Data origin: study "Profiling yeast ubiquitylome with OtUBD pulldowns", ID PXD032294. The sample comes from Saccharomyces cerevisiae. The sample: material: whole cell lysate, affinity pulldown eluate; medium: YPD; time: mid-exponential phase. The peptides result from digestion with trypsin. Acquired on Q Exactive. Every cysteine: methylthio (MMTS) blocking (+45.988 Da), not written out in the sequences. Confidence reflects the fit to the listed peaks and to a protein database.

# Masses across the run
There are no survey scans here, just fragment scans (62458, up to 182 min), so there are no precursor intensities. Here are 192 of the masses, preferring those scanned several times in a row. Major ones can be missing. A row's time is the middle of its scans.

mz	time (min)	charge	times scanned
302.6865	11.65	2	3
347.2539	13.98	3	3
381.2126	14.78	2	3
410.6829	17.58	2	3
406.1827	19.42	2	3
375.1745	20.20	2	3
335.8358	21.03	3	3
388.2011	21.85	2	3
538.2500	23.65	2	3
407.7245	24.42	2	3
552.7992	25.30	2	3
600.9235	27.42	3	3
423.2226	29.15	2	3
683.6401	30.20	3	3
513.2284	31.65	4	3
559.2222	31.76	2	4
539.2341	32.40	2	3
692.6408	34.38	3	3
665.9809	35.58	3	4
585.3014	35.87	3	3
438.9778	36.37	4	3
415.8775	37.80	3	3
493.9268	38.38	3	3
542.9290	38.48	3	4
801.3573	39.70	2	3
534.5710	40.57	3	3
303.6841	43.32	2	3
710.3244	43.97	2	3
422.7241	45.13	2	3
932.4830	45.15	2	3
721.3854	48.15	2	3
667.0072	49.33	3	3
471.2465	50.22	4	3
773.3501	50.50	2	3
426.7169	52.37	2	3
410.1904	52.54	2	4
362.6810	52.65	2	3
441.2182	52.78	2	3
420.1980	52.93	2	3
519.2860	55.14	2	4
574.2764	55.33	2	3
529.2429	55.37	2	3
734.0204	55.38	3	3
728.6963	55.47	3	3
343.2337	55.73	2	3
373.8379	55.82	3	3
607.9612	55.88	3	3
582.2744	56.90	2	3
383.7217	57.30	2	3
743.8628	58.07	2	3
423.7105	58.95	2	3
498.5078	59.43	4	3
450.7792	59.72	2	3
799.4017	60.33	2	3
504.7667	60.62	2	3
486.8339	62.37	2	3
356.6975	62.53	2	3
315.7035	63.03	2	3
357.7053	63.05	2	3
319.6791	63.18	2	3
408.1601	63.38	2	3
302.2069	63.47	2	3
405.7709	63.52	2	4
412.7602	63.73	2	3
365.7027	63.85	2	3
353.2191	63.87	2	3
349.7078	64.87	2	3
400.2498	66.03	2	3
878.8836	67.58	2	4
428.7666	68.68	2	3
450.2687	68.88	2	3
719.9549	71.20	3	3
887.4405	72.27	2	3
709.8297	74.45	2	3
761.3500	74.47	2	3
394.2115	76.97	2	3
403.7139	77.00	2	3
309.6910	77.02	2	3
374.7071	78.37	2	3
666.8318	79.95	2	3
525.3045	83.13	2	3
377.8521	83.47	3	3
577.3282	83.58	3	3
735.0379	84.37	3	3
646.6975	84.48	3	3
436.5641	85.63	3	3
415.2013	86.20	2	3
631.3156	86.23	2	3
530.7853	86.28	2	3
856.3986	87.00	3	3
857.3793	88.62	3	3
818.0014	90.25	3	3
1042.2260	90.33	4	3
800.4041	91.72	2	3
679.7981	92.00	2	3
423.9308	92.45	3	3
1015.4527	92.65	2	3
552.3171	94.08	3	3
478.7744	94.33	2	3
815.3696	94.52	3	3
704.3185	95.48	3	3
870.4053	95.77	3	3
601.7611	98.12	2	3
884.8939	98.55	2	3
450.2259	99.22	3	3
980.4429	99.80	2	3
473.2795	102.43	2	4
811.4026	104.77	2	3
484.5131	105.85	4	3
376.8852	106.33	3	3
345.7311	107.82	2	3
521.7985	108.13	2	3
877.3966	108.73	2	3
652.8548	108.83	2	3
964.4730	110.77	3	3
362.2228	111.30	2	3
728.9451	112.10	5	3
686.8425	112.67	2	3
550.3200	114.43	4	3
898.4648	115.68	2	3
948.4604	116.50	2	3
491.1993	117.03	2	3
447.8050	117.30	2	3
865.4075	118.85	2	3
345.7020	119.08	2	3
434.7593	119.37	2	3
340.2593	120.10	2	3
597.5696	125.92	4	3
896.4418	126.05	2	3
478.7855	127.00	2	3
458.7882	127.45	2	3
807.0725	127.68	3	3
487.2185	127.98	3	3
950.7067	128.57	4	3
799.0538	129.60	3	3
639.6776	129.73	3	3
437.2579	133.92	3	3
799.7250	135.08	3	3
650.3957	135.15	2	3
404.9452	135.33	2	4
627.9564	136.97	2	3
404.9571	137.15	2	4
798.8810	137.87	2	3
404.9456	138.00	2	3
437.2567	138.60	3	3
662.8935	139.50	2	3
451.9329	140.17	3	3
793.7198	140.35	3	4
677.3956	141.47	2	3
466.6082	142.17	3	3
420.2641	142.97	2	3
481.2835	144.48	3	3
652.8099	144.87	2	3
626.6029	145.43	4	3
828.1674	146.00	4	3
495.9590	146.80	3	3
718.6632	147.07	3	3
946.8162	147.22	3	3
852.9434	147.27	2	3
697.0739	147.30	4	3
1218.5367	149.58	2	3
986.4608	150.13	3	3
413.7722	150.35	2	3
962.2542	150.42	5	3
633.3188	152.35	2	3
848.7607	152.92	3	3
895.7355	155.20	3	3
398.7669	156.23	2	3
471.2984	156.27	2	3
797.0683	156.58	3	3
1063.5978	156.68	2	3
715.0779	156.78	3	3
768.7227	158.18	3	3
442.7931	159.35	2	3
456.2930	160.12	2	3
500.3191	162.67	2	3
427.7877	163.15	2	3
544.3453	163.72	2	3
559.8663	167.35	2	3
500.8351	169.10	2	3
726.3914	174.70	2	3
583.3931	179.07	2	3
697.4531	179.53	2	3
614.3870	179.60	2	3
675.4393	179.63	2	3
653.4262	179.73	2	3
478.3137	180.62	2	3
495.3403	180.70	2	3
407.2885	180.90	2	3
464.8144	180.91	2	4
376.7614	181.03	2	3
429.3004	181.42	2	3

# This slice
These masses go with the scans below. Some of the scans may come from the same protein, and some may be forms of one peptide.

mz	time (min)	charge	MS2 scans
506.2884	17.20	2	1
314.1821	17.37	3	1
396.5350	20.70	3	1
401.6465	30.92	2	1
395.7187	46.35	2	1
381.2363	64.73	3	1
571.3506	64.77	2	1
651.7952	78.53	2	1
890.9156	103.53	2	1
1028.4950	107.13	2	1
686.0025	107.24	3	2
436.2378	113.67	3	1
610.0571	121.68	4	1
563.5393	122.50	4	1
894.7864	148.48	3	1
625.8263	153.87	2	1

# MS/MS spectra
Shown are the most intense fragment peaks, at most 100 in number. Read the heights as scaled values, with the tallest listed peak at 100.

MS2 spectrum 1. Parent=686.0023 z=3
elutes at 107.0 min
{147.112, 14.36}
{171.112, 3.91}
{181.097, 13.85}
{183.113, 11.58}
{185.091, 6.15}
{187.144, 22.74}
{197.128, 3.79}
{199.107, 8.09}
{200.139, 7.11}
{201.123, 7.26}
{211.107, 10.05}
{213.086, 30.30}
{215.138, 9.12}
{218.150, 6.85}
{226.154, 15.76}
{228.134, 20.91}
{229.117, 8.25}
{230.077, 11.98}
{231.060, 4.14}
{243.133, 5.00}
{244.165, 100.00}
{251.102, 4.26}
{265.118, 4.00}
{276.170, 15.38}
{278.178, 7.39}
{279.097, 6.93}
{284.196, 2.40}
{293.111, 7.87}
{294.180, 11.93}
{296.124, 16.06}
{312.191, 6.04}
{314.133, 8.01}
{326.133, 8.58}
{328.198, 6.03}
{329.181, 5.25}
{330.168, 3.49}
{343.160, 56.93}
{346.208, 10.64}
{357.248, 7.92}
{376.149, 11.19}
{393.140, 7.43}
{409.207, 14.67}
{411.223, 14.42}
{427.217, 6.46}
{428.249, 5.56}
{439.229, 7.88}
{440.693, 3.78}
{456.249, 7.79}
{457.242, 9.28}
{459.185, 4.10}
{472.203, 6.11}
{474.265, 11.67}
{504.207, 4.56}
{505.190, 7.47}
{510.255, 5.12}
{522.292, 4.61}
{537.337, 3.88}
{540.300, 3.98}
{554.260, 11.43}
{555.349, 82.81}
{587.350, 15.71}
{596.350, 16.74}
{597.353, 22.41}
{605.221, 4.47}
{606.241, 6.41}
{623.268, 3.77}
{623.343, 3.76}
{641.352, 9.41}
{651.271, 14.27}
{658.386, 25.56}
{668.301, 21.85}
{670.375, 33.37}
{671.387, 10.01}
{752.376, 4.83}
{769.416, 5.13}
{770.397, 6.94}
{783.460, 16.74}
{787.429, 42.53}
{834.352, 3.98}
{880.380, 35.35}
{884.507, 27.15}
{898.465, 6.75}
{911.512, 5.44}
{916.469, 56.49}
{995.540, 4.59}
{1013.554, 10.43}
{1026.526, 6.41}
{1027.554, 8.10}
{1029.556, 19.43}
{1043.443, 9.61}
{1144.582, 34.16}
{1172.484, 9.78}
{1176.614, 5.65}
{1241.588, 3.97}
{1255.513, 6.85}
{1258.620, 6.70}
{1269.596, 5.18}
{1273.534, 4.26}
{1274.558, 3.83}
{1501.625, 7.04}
Assigned peaks:
m/z 147.112: y1+
m/z 244.165: y2+
m/z 357.248: y3+
m/z 555.349: y5+
m/z 278.178: y5++
m/z 670.375: y6+
m/z 783.460: y7+
m/z 884.507: y8+
m/z 1013.554: y9+
m/z 1176.614: y10+
m/z 276.170: b2+
m/z 439.229: b3+
m/z 554.260: b4+
m/z 668.301: b5+
m/z 880.380: b7+
m/z 440.693: b7++
m/z 1043.443: b8+
m/z 1172.484: b9+
m/z 1273.534: b10+
m/z 226.154: y2-H2O+
m/z 537.337: y5-H2O+
m/z 995.540: y9-H2O+
m/z 651.271: b5-NH3+
m/z 1255.513: b10-H2O+
m/z 294.180: int. PTI-H2O
m/z 296.124: int. DPT-H2O
m/z 312.191: int. PTI
m/z 314.133: int. DPT
m/z 376.149: int. PDY
m/z 393.140: int. YDN
m/z 427.217: int. TLDP
m/z 505.190: int. PDYE
m/z 606.241: int. PDYET
Ranking:
  FKYDNPDYETLDPTIPK | 99%
Probably mixed in: LNDLEEALQQAK (2+, m/z 686.36): y2+ 218.150, b2+ 228.134, b3+ 343.160, y3+ 346.208, y4+ 474.265, y5+ 587.350, y6+ 658.386, y7+ 787.429, y8+ 916.469, y9+ 1029.556, y10+ 1144.582, y11+ 1258.620

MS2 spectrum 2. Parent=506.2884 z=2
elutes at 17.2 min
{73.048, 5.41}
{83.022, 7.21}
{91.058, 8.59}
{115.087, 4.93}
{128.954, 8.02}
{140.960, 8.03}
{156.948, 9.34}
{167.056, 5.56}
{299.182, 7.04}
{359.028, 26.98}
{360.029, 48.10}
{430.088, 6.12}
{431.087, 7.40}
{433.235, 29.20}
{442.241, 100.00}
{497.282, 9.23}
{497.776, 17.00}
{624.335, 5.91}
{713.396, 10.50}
Assigned peaks:
m/z 713.396: y6+
m/z 299.182: b3+
m/z 497.282: b5+
m/z 433.235: b8++
m/z 115.087: a2+
m/z 497.776: parent-NH3++
Ranking:
  AARPTRPDK | 90%

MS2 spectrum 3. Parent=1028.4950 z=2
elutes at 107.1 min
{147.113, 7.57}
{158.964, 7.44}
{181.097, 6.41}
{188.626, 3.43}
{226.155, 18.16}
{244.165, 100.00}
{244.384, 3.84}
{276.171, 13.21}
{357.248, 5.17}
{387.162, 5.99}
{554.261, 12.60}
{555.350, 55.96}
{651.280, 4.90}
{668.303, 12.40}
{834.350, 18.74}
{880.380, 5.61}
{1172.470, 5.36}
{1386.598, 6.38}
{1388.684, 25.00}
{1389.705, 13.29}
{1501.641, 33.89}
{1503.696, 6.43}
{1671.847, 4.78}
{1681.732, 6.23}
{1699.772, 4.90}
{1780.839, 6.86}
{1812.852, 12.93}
The same neutral mass as scan 1, in a different charge state and at about the same time. Recurring here: that scan's b4+, b5+, b7+, b9+, y1+, y2+, y3+ and y5+.
Assigned peaks:
m/z 147.113: y1+
m/z 244.165: y2+
m/z 357.248: y3+
m/z 555.350: y5+
m/z 1388.684: y12+
m/z 1780.839: y15+
m/z 276.171: b2+
m/z 554.261: b4+
m/z 668.303: b5+
m/z 880.380: b7+
m/z 1172.470: b9+
m/z 1386.598: b11+
m/z 1501.641: b12+
m/z 1699.772: b14+
m/z 1812.852: b15+
m/z 226.155: y2-H2O+
m/z 651.280: b5-NH3+
m/z 1681.732: b14-H2O+
Ranking:
  FKYDNPDYETLDPTIPK | 99%

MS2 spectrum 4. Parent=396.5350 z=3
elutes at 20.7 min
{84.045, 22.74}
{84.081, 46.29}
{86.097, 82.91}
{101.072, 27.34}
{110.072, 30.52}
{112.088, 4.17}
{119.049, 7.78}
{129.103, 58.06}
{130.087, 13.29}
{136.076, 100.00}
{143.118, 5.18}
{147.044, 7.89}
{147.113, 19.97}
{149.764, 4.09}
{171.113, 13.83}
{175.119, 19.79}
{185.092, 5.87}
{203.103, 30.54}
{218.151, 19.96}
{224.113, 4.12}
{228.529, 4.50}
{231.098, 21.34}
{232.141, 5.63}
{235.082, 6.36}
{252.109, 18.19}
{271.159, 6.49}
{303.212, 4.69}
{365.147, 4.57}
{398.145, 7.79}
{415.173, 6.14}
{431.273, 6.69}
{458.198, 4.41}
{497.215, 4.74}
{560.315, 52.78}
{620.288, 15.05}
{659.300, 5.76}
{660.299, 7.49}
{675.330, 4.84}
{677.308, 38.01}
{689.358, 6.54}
Assigned peaks: nothing assigned
Ranking: no reliable match

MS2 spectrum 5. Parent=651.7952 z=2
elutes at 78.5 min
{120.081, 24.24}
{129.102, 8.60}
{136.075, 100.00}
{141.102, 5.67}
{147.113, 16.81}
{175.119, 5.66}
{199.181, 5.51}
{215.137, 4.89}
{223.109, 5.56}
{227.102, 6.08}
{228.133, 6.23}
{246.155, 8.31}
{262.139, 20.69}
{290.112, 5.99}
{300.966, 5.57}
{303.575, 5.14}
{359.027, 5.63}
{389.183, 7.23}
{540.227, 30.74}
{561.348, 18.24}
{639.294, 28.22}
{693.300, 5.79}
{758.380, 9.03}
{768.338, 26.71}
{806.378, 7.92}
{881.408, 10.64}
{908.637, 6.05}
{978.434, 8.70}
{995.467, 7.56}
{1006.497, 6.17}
Assigned peaks:
m/z 147.113: y1+
m/z 262.139: y2+
m/z 540.227: y4+
m/z 639.294: y5+
m/z 768.338: y6+
m/z 881.408: y7+
m/z 995.467: y8+
m/z 129.102: y1-H2O+
m/z 978.434: y8-NH3+
m/z 290.112: b3-H2O+
m/z 228.133: int. NL
m/z 136.075: immonium Y
Ranking:
  GSYNLEVYDDK | 99%

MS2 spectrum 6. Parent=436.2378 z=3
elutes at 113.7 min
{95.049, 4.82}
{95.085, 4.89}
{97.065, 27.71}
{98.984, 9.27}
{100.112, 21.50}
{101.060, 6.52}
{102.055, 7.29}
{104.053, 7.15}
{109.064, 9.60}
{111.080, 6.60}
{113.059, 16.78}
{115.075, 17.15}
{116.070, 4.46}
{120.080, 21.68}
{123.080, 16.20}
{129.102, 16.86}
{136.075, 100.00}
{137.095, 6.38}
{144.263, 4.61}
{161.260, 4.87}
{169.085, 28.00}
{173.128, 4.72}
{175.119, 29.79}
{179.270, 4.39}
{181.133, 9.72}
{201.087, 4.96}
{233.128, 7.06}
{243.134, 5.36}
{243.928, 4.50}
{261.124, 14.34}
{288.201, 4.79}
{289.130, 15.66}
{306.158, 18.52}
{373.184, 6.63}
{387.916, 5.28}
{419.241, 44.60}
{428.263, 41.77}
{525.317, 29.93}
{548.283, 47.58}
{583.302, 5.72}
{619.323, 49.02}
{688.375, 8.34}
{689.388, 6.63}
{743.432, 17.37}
Assigned peaks:
m/z 175.119: y1+
m/z 306.158: y2+
m/z 419.241: y3+
m/z 548.283: y4+
m/z 619.323: y5+
m/z 428.263: b3+
m/z 525.317: b4+
m/z 688.375: b5+
m/z 289.130: y2-NH3+
m/z 201.087: int. AE
m/z 233.128: int. PY-CO
m/z 243.134: int. EL
m/z 261.124: int. PY
m/z 102.055: immonium E
m/z 104.053: immonium M
m/z 136.075: immonium Y
Ranking:
  KWIPYAELMR | 99%

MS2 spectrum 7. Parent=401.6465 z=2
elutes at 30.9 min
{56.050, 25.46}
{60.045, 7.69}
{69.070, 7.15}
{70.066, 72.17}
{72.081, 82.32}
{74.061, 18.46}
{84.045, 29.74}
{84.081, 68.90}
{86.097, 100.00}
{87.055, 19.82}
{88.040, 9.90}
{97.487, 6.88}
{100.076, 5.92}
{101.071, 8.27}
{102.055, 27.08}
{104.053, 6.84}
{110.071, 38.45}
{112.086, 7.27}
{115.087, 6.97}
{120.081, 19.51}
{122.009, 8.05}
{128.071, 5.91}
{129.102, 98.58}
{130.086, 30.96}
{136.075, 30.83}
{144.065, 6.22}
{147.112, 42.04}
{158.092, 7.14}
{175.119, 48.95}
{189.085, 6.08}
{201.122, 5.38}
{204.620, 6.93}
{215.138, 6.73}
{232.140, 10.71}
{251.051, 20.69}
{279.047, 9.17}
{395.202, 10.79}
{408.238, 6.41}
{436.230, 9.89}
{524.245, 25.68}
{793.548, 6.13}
Assigned peaks: nothing assigned
Ranking: unknown

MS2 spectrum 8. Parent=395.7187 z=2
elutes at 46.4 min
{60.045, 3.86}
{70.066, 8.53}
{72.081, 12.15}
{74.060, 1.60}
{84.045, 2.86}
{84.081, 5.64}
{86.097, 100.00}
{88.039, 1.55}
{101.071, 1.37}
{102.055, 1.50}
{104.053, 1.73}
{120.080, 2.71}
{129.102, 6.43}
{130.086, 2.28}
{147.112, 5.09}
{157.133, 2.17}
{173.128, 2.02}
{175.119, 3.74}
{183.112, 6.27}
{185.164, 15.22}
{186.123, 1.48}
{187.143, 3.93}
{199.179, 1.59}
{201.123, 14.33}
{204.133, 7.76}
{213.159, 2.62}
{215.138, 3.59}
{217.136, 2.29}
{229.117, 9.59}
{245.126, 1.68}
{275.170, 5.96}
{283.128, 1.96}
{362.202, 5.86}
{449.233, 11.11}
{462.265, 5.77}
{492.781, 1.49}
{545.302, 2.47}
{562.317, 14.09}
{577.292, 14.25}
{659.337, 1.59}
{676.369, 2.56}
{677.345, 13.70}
Assigned peaks:
m/z 147.112: y1+
m/z 204.133: y2+
m/z 275.170: y3+
m/z 362.202: y4+
m/z 449.233: y5+
m/z 562.317: y6+
m/z 677.345: y7+
m/z 229.117: b2+
m/z 129.102: y1-H2O+
m/z 130.086: y1-NH3+
m/z 186.123: y2-H2O+
m/z 659.337: y7-H2O+
m/z 201.123: a2+
m/z 60.045: immonium S
m/z 84.081: immonium K-NH3
m/z 86.097: immonium L/I
m/z 88.039: immonium D
Ranking:
  LDLSSAGK | 99%

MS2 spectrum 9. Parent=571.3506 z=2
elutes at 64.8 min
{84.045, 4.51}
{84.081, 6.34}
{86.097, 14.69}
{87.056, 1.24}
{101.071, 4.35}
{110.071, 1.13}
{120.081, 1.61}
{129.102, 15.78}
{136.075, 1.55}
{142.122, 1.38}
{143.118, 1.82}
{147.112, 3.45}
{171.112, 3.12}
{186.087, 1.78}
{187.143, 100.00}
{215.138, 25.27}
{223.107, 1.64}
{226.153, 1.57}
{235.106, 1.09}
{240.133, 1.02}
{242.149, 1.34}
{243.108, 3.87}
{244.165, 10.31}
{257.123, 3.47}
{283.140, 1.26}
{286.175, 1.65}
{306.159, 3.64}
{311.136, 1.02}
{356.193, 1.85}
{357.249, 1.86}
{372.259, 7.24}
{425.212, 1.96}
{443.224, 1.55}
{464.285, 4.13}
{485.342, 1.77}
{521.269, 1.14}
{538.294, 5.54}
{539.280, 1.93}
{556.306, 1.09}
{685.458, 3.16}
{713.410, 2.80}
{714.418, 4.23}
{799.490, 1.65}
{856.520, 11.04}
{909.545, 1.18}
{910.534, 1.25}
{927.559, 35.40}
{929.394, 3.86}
Assigned peaks:
m/z 147.112: y1+
m/z 244.165: y2+
m/z 372.259: y3+
m/z 485.342: y4+
m/z 685.458: y6+
m/z 856.520: y8+
m/z 927.559: y9+
m/z 464.285: y9++
m/z 215.138: b2+
m/z 286.175: b3+
m/z 129.102: y1-H2O+
m/z 226.153: y2-H2O+
m/z 909.545: y9-H2O+
m/z 910.534: y9-NH3+
m/z 187.143: a2+
m/z 242.149: int. IAG
m/z 243.108: int. AGN
m/z 356.193: int. IAGN
m/z 84.081: immonium K-NH3
m/z 86.097: immonium L/I
m/z 87.056: immonium N
Ranking:
  TIAGNLSIKPK | 99%

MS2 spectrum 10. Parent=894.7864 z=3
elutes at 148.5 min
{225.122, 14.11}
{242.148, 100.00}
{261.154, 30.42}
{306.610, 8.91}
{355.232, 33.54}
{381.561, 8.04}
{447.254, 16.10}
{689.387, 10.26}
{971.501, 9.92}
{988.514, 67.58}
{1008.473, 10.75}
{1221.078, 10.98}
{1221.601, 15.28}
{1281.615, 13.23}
Assigned peaks:
m/z 261.154: y2+
m/z 447.254: y4+
m/z 1281.615: y10+
m/z 242.148: b2+
m/z 355.232: b3+
m/z 225.122: b2-NH3+
Ranking:
  LQILNVNDESFKNYEWIESVNK | 90%

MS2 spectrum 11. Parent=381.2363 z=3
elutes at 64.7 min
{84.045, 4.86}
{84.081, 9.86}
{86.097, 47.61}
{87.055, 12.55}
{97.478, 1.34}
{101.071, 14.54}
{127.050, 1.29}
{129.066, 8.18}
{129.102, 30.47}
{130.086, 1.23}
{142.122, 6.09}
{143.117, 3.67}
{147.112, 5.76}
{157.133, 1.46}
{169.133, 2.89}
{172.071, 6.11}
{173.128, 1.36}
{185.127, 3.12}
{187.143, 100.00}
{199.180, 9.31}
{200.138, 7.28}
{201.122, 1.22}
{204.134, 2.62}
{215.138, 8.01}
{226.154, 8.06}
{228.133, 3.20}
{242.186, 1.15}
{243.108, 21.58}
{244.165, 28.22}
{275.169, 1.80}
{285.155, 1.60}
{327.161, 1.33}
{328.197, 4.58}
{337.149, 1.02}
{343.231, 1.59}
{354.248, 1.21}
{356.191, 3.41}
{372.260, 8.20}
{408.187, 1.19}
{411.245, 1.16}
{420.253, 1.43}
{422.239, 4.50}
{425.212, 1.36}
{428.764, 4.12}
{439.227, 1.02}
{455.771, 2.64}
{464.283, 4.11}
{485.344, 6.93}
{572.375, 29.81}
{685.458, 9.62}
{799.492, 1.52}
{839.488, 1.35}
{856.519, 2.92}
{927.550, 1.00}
Same neutral mass as scan 9, at another charge and at about the same time. The peaks in common include that scan's y1+, y2+, y3+, y4+, y6+, y8+, y9+ and y9++.
Assigned peaks:
m/z 147.112: y1+
m/z 244.165: y2+
m/z 372.260: y3+
m/z 485.344: y4+
m/z 572.375: y5+
m/z 685.458: y6+
m/z 343.231: y6++
m/z 799.492: y7+
m/z 856.519: y8+
m/z 428.764: y8++
m/z 927.550: y9+
m/z 464.283: y9++
m/z 215.138: b2+
m/z 129.102: y1-H2O+
m/z 130.086: y1-NH3+
m/z 226.154: y2-H2O+
m/z 354.248: y3-H2O+
m/z 839.488: y8-NH3+
m/z 420.253: y8-NH3++
m/z 455.771: y9-NH3++
m/z 439.227: b5-H2O+
m/z 187.143: a2+
m/z 101.071: int. AG-CO
m/z 129.066: int. AG
m/z 157.133: int. IA-CO
m/z 172.071: int. GN
m/z 173.128: int. LS-CO
m/z 185.127: int. IA
m/z 200.138: int. NL-CO
m/z 201.122: int. LS
m/z 228.133: int. NL
m/z 242.186: int. IK
m/z 243.108: int. AGN
m/z 285.155: int. GNL
m/z 356.191: int. IAGN
m/z 84.081: immonium K-NH3
m/z 86.097: immonium L/I
m/z 87.055: immonium N
Ranking:
  TIAGNLSIKPK | 99%

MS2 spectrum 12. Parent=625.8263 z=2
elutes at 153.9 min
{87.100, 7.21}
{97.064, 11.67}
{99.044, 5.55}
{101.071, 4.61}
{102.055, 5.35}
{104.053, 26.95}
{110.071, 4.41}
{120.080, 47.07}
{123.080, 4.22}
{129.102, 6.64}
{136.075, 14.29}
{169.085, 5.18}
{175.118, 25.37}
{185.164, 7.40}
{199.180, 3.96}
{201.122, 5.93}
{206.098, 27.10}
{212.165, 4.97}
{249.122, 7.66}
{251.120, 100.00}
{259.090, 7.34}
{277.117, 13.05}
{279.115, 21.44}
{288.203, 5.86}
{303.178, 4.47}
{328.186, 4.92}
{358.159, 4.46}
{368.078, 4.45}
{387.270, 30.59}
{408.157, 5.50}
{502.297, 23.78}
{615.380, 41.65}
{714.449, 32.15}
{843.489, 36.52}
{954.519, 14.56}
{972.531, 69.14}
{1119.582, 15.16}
Assigned peaks:
m/z 175.118: y1+
m/z 288.203: y2+
m/z 387.270: y3+
m/z 502.297: y4+
m/z 615.380: y5+
m/z 714.449: y6+
m/z 843.489: y7+
m/z 972.531: y8+
m/z 279.115: b2+
m/z 408.157: b3+
m/z 954.519: y8-H2O+
m/z 251.120: a2+
m/z 249.122: int. FE-CO
m/z 259.090: int. EE
m/z 277.117: int. FE
m/z 328.186: int. VLD
m/z 358.159: int. EEV
m/z 102.055: immonium E
m/z 104.053: immonium M
m/z 120.080: immonium F
Ranking:
  MFEEVLDVLR | 99%

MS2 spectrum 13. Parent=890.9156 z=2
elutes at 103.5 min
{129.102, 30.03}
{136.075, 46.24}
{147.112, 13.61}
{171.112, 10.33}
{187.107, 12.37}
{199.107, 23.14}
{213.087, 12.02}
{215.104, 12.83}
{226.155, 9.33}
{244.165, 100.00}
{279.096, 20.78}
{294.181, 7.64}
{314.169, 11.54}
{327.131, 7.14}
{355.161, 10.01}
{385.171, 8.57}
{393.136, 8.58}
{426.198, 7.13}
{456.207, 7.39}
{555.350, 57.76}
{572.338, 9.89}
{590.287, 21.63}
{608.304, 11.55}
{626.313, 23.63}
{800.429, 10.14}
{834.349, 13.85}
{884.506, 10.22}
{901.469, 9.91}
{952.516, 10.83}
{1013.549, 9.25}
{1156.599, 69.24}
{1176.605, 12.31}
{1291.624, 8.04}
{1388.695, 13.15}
Relative to scan 3, the neutral mass is about 275.16 Da lighter. Shared peaks include that scan's y1+, y2+, y5+ and y12+. Moved by the same mass: scan 3's b4+ to 279.096 (b2+ here), b5+ to 393.136 (b3+ here).
Assigned peaks:
m/z 147.112: y1+
m/z 244.165: y2+
m/z 555.350: y5+
m/z 884.506: y8+
m/z 1013.549: y9+
m/z 1176.605: y10+
m/z 1291.624: y11+
m/z 1388.695: y12+
m/z 279.096: b2+
m/z 393.136: b3+
m/z 129.102: y1-H2O+
m/z 226.155: y2-H2O+
m/z 171.112: int. PT-CO
m/z 199.107: int. PT
m/z 213.087: int. PD
m/z 327.131: int. DNP
m/z 136.075: immonium Y
Ranking:
  YDNPDYETLDPTIPK | 99%

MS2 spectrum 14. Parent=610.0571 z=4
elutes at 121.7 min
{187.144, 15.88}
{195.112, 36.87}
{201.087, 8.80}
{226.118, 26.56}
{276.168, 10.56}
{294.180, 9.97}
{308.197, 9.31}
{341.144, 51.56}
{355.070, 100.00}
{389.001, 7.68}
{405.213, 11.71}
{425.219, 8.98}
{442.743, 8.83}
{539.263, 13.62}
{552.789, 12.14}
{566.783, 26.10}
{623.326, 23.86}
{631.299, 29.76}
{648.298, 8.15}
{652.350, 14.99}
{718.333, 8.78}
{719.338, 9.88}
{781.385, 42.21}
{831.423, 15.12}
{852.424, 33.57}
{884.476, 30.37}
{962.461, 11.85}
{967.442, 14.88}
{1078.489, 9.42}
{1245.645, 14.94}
Assigned peaks:
m/z 294.180: y2+
m/z 425.219: y3+
m/z 539.263: y4+
m/z 652.350: y5+
m/z 781.385: y6+
m/z 852.424: y7+
m/z 967.442: y8+
m/z 831.423: y15++
m/z 276.168: b2+
m/z 405.213: b3+
m/z 648.298: b5+
m/z 962.461: b8+
m/z 566.783: b10++
m/z 1245.645: b11+
m/z 623.326: b11++
m/z 1078.489: y9-NH3+
m/z 201.087: int. AE
m/z 226.118: int. PQ
m/z 341.144: int. PQD
Ranking:
  KFEQDKAN(deam)GLIPQDAEINMFK | 95%

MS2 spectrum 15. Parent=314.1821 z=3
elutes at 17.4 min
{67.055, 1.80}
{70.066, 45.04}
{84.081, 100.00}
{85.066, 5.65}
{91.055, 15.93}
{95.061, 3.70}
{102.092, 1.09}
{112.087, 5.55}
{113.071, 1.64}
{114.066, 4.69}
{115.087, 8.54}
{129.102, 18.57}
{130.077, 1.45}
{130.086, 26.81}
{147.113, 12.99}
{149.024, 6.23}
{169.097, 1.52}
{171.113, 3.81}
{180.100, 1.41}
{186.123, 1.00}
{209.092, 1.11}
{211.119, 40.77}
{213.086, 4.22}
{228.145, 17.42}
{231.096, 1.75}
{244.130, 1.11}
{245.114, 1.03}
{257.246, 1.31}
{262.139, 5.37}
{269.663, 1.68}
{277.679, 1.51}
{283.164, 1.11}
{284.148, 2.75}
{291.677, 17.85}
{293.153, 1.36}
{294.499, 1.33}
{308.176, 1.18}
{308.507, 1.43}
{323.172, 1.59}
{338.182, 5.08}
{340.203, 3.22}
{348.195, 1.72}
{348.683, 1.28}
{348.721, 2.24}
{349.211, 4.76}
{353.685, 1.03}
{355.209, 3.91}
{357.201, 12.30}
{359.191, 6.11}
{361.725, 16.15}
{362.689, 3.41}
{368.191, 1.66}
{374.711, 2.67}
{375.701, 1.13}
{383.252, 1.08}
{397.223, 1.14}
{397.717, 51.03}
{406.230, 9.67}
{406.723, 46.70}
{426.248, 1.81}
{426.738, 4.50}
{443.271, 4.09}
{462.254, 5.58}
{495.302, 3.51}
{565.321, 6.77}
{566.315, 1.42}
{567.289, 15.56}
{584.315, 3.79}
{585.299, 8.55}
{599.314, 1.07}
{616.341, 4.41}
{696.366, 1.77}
Compared with scan 2, the neutral mass is about 71.04 Da lighter. Shifted by that mass, divided by the ion's charge: scan 2's b3+ to 228.145 (b2+ here), b5+ to 426.248 (b4+ here), b8++ to 397.717 (b7++ here).
Assigned peaks:
m/z 147.113: y1+
m/z 262.139: y2+
m/z 359.191: y3+
m/z 180.100: y3++
m/z 616.341: y5+
m/z 357.201: y6++
m/z 228.145: b2+
m/z 426.248: b4+
m/z 291.677: b5++
m/z 340.203: b6++
m/z 397.717: b7++
m/z 129.102: y1-H2O+
m/z 130.086: y1-NH3+
m/z 244.130: y2-H2O+
m/z 245.114: y2-NH3+
m/z 599.314: y5-NH3+
m/z 696.366: y6-NH3+
m/z 348.195: y6-H2O++
m/z 348.683: y6-NH3++
m/z 426.738: y7-NH3++
m/z 211.119: b2-NH3+
m/z 565.321: b5-NH3+
m/z 283.164: b5-NH3++
m/z 308.176: parent-H2O+++
m/z 308.507: parent-NH3+++
m/z 213.086: int. PD
m/z 355.209: int. RPT
m/z 567.289: int. PTRPD
m/z 70.066: immonium P
m/z 84.081: immonium K-NH3
m/z 112.087: immonium R-NH3
Ranking:
  ARPTRPDK | 99%

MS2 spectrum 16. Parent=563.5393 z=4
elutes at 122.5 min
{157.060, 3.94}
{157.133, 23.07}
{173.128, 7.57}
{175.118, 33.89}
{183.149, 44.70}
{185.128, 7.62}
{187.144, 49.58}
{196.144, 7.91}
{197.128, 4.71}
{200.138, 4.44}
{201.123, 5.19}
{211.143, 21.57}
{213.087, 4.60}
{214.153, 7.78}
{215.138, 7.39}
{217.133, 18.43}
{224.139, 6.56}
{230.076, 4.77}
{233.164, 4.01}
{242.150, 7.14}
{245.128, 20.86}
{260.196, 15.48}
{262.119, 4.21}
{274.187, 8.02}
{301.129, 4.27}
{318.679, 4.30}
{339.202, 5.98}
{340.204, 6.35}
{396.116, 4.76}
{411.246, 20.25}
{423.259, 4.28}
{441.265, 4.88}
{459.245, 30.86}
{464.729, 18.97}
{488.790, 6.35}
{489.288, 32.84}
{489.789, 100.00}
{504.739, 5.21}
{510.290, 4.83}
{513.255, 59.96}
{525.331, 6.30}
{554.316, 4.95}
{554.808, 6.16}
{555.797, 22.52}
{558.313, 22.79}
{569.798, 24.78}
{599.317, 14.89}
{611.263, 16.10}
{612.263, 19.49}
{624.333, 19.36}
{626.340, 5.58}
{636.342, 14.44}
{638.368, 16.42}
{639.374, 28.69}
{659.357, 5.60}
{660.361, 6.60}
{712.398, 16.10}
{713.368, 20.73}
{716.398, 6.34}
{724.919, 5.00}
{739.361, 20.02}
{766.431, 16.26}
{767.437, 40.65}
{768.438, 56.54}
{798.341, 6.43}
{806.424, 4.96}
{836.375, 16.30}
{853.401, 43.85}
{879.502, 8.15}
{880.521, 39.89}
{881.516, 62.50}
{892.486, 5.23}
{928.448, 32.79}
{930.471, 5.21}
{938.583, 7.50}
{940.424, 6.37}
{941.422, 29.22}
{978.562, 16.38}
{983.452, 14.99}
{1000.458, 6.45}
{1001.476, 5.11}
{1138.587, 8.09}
Assigned peaks:
m/z 260.196: y2+
m/z 423.259: y3+
m/z 510.290: y4+
m/z 624.333: y5+
m/z 739.361: y6+
m/z 853.401: y7+
m/z 636.342: b6+
m/z 318.679: b6++
m/z 928.448: b8+
m/z 464.729: b8++
m/z 513.255: b9++
m/z 1138.587: b10+
m/z 569.798: b10++
m/z 626.340: b11++
m/z 836.375: y7-NH3+
m/z 983.452: y8-NH3+
m/z 211.143: b2-NH3+
m/z 504.739: b9-NH3++
Ranking:
  KVDGVHYEPLLFNDNSYLK | 99%

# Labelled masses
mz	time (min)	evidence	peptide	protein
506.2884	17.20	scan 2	AARPTRPDK	RPL15A (or a close relative)
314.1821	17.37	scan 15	ARPTRPDK	RPL15A (or a close relative)
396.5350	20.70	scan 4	unknown	-
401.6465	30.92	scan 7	unknown	-
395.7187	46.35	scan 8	LDLSSAGK	AQR1
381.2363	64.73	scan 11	TIAGNLSIKPK	AQR1
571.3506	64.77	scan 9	TIAGNLSIKPK	AQR1
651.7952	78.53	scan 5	GSYNLEVYDDK	ERP6
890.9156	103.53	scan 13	YDNPDYETLDPTIPK	AQR1
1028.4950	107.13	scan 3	FKYDNPDYETLDPTIPK	AQR1
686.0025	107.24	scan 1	FKYDNPDYETLDPTIPK	AQR1
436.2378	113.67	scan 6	KWIPYAELMR	COQ2
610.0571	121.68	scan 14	KFEQDKAN(deam)GLIPQDAEINMFK	AQR1
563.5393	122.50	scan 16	KVDGVHYEPLLFNDNSYLK	NUP120
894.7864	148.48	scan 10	LQILNVNDESFKNYEWIESVNK	NUP120
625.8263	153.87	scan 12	MFEEVLDVLR	NUP120

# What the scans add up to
- Scans 1, 3, 8, 9, 11, 13 and 14: 5 peptides of Probable transporter AQR1 (AQR1, P53943). These scans cover residues 282-292, 310-334 and 410-430 of its 586 residues.
- Scans 2 and 15: 2 peptides of Large ribosomal subunit protein eL15A (RPL15A, P05748). These scans cover residues 39-47 of its 204 residues. Each could also come from a close relative.
- Scans 10, 12 and 16: 3 peptides of Nucleoporin NUP120 (NUP120, P35729). These scans cover residues 188-206, 363-384 and 881-890 of its 1037 residues.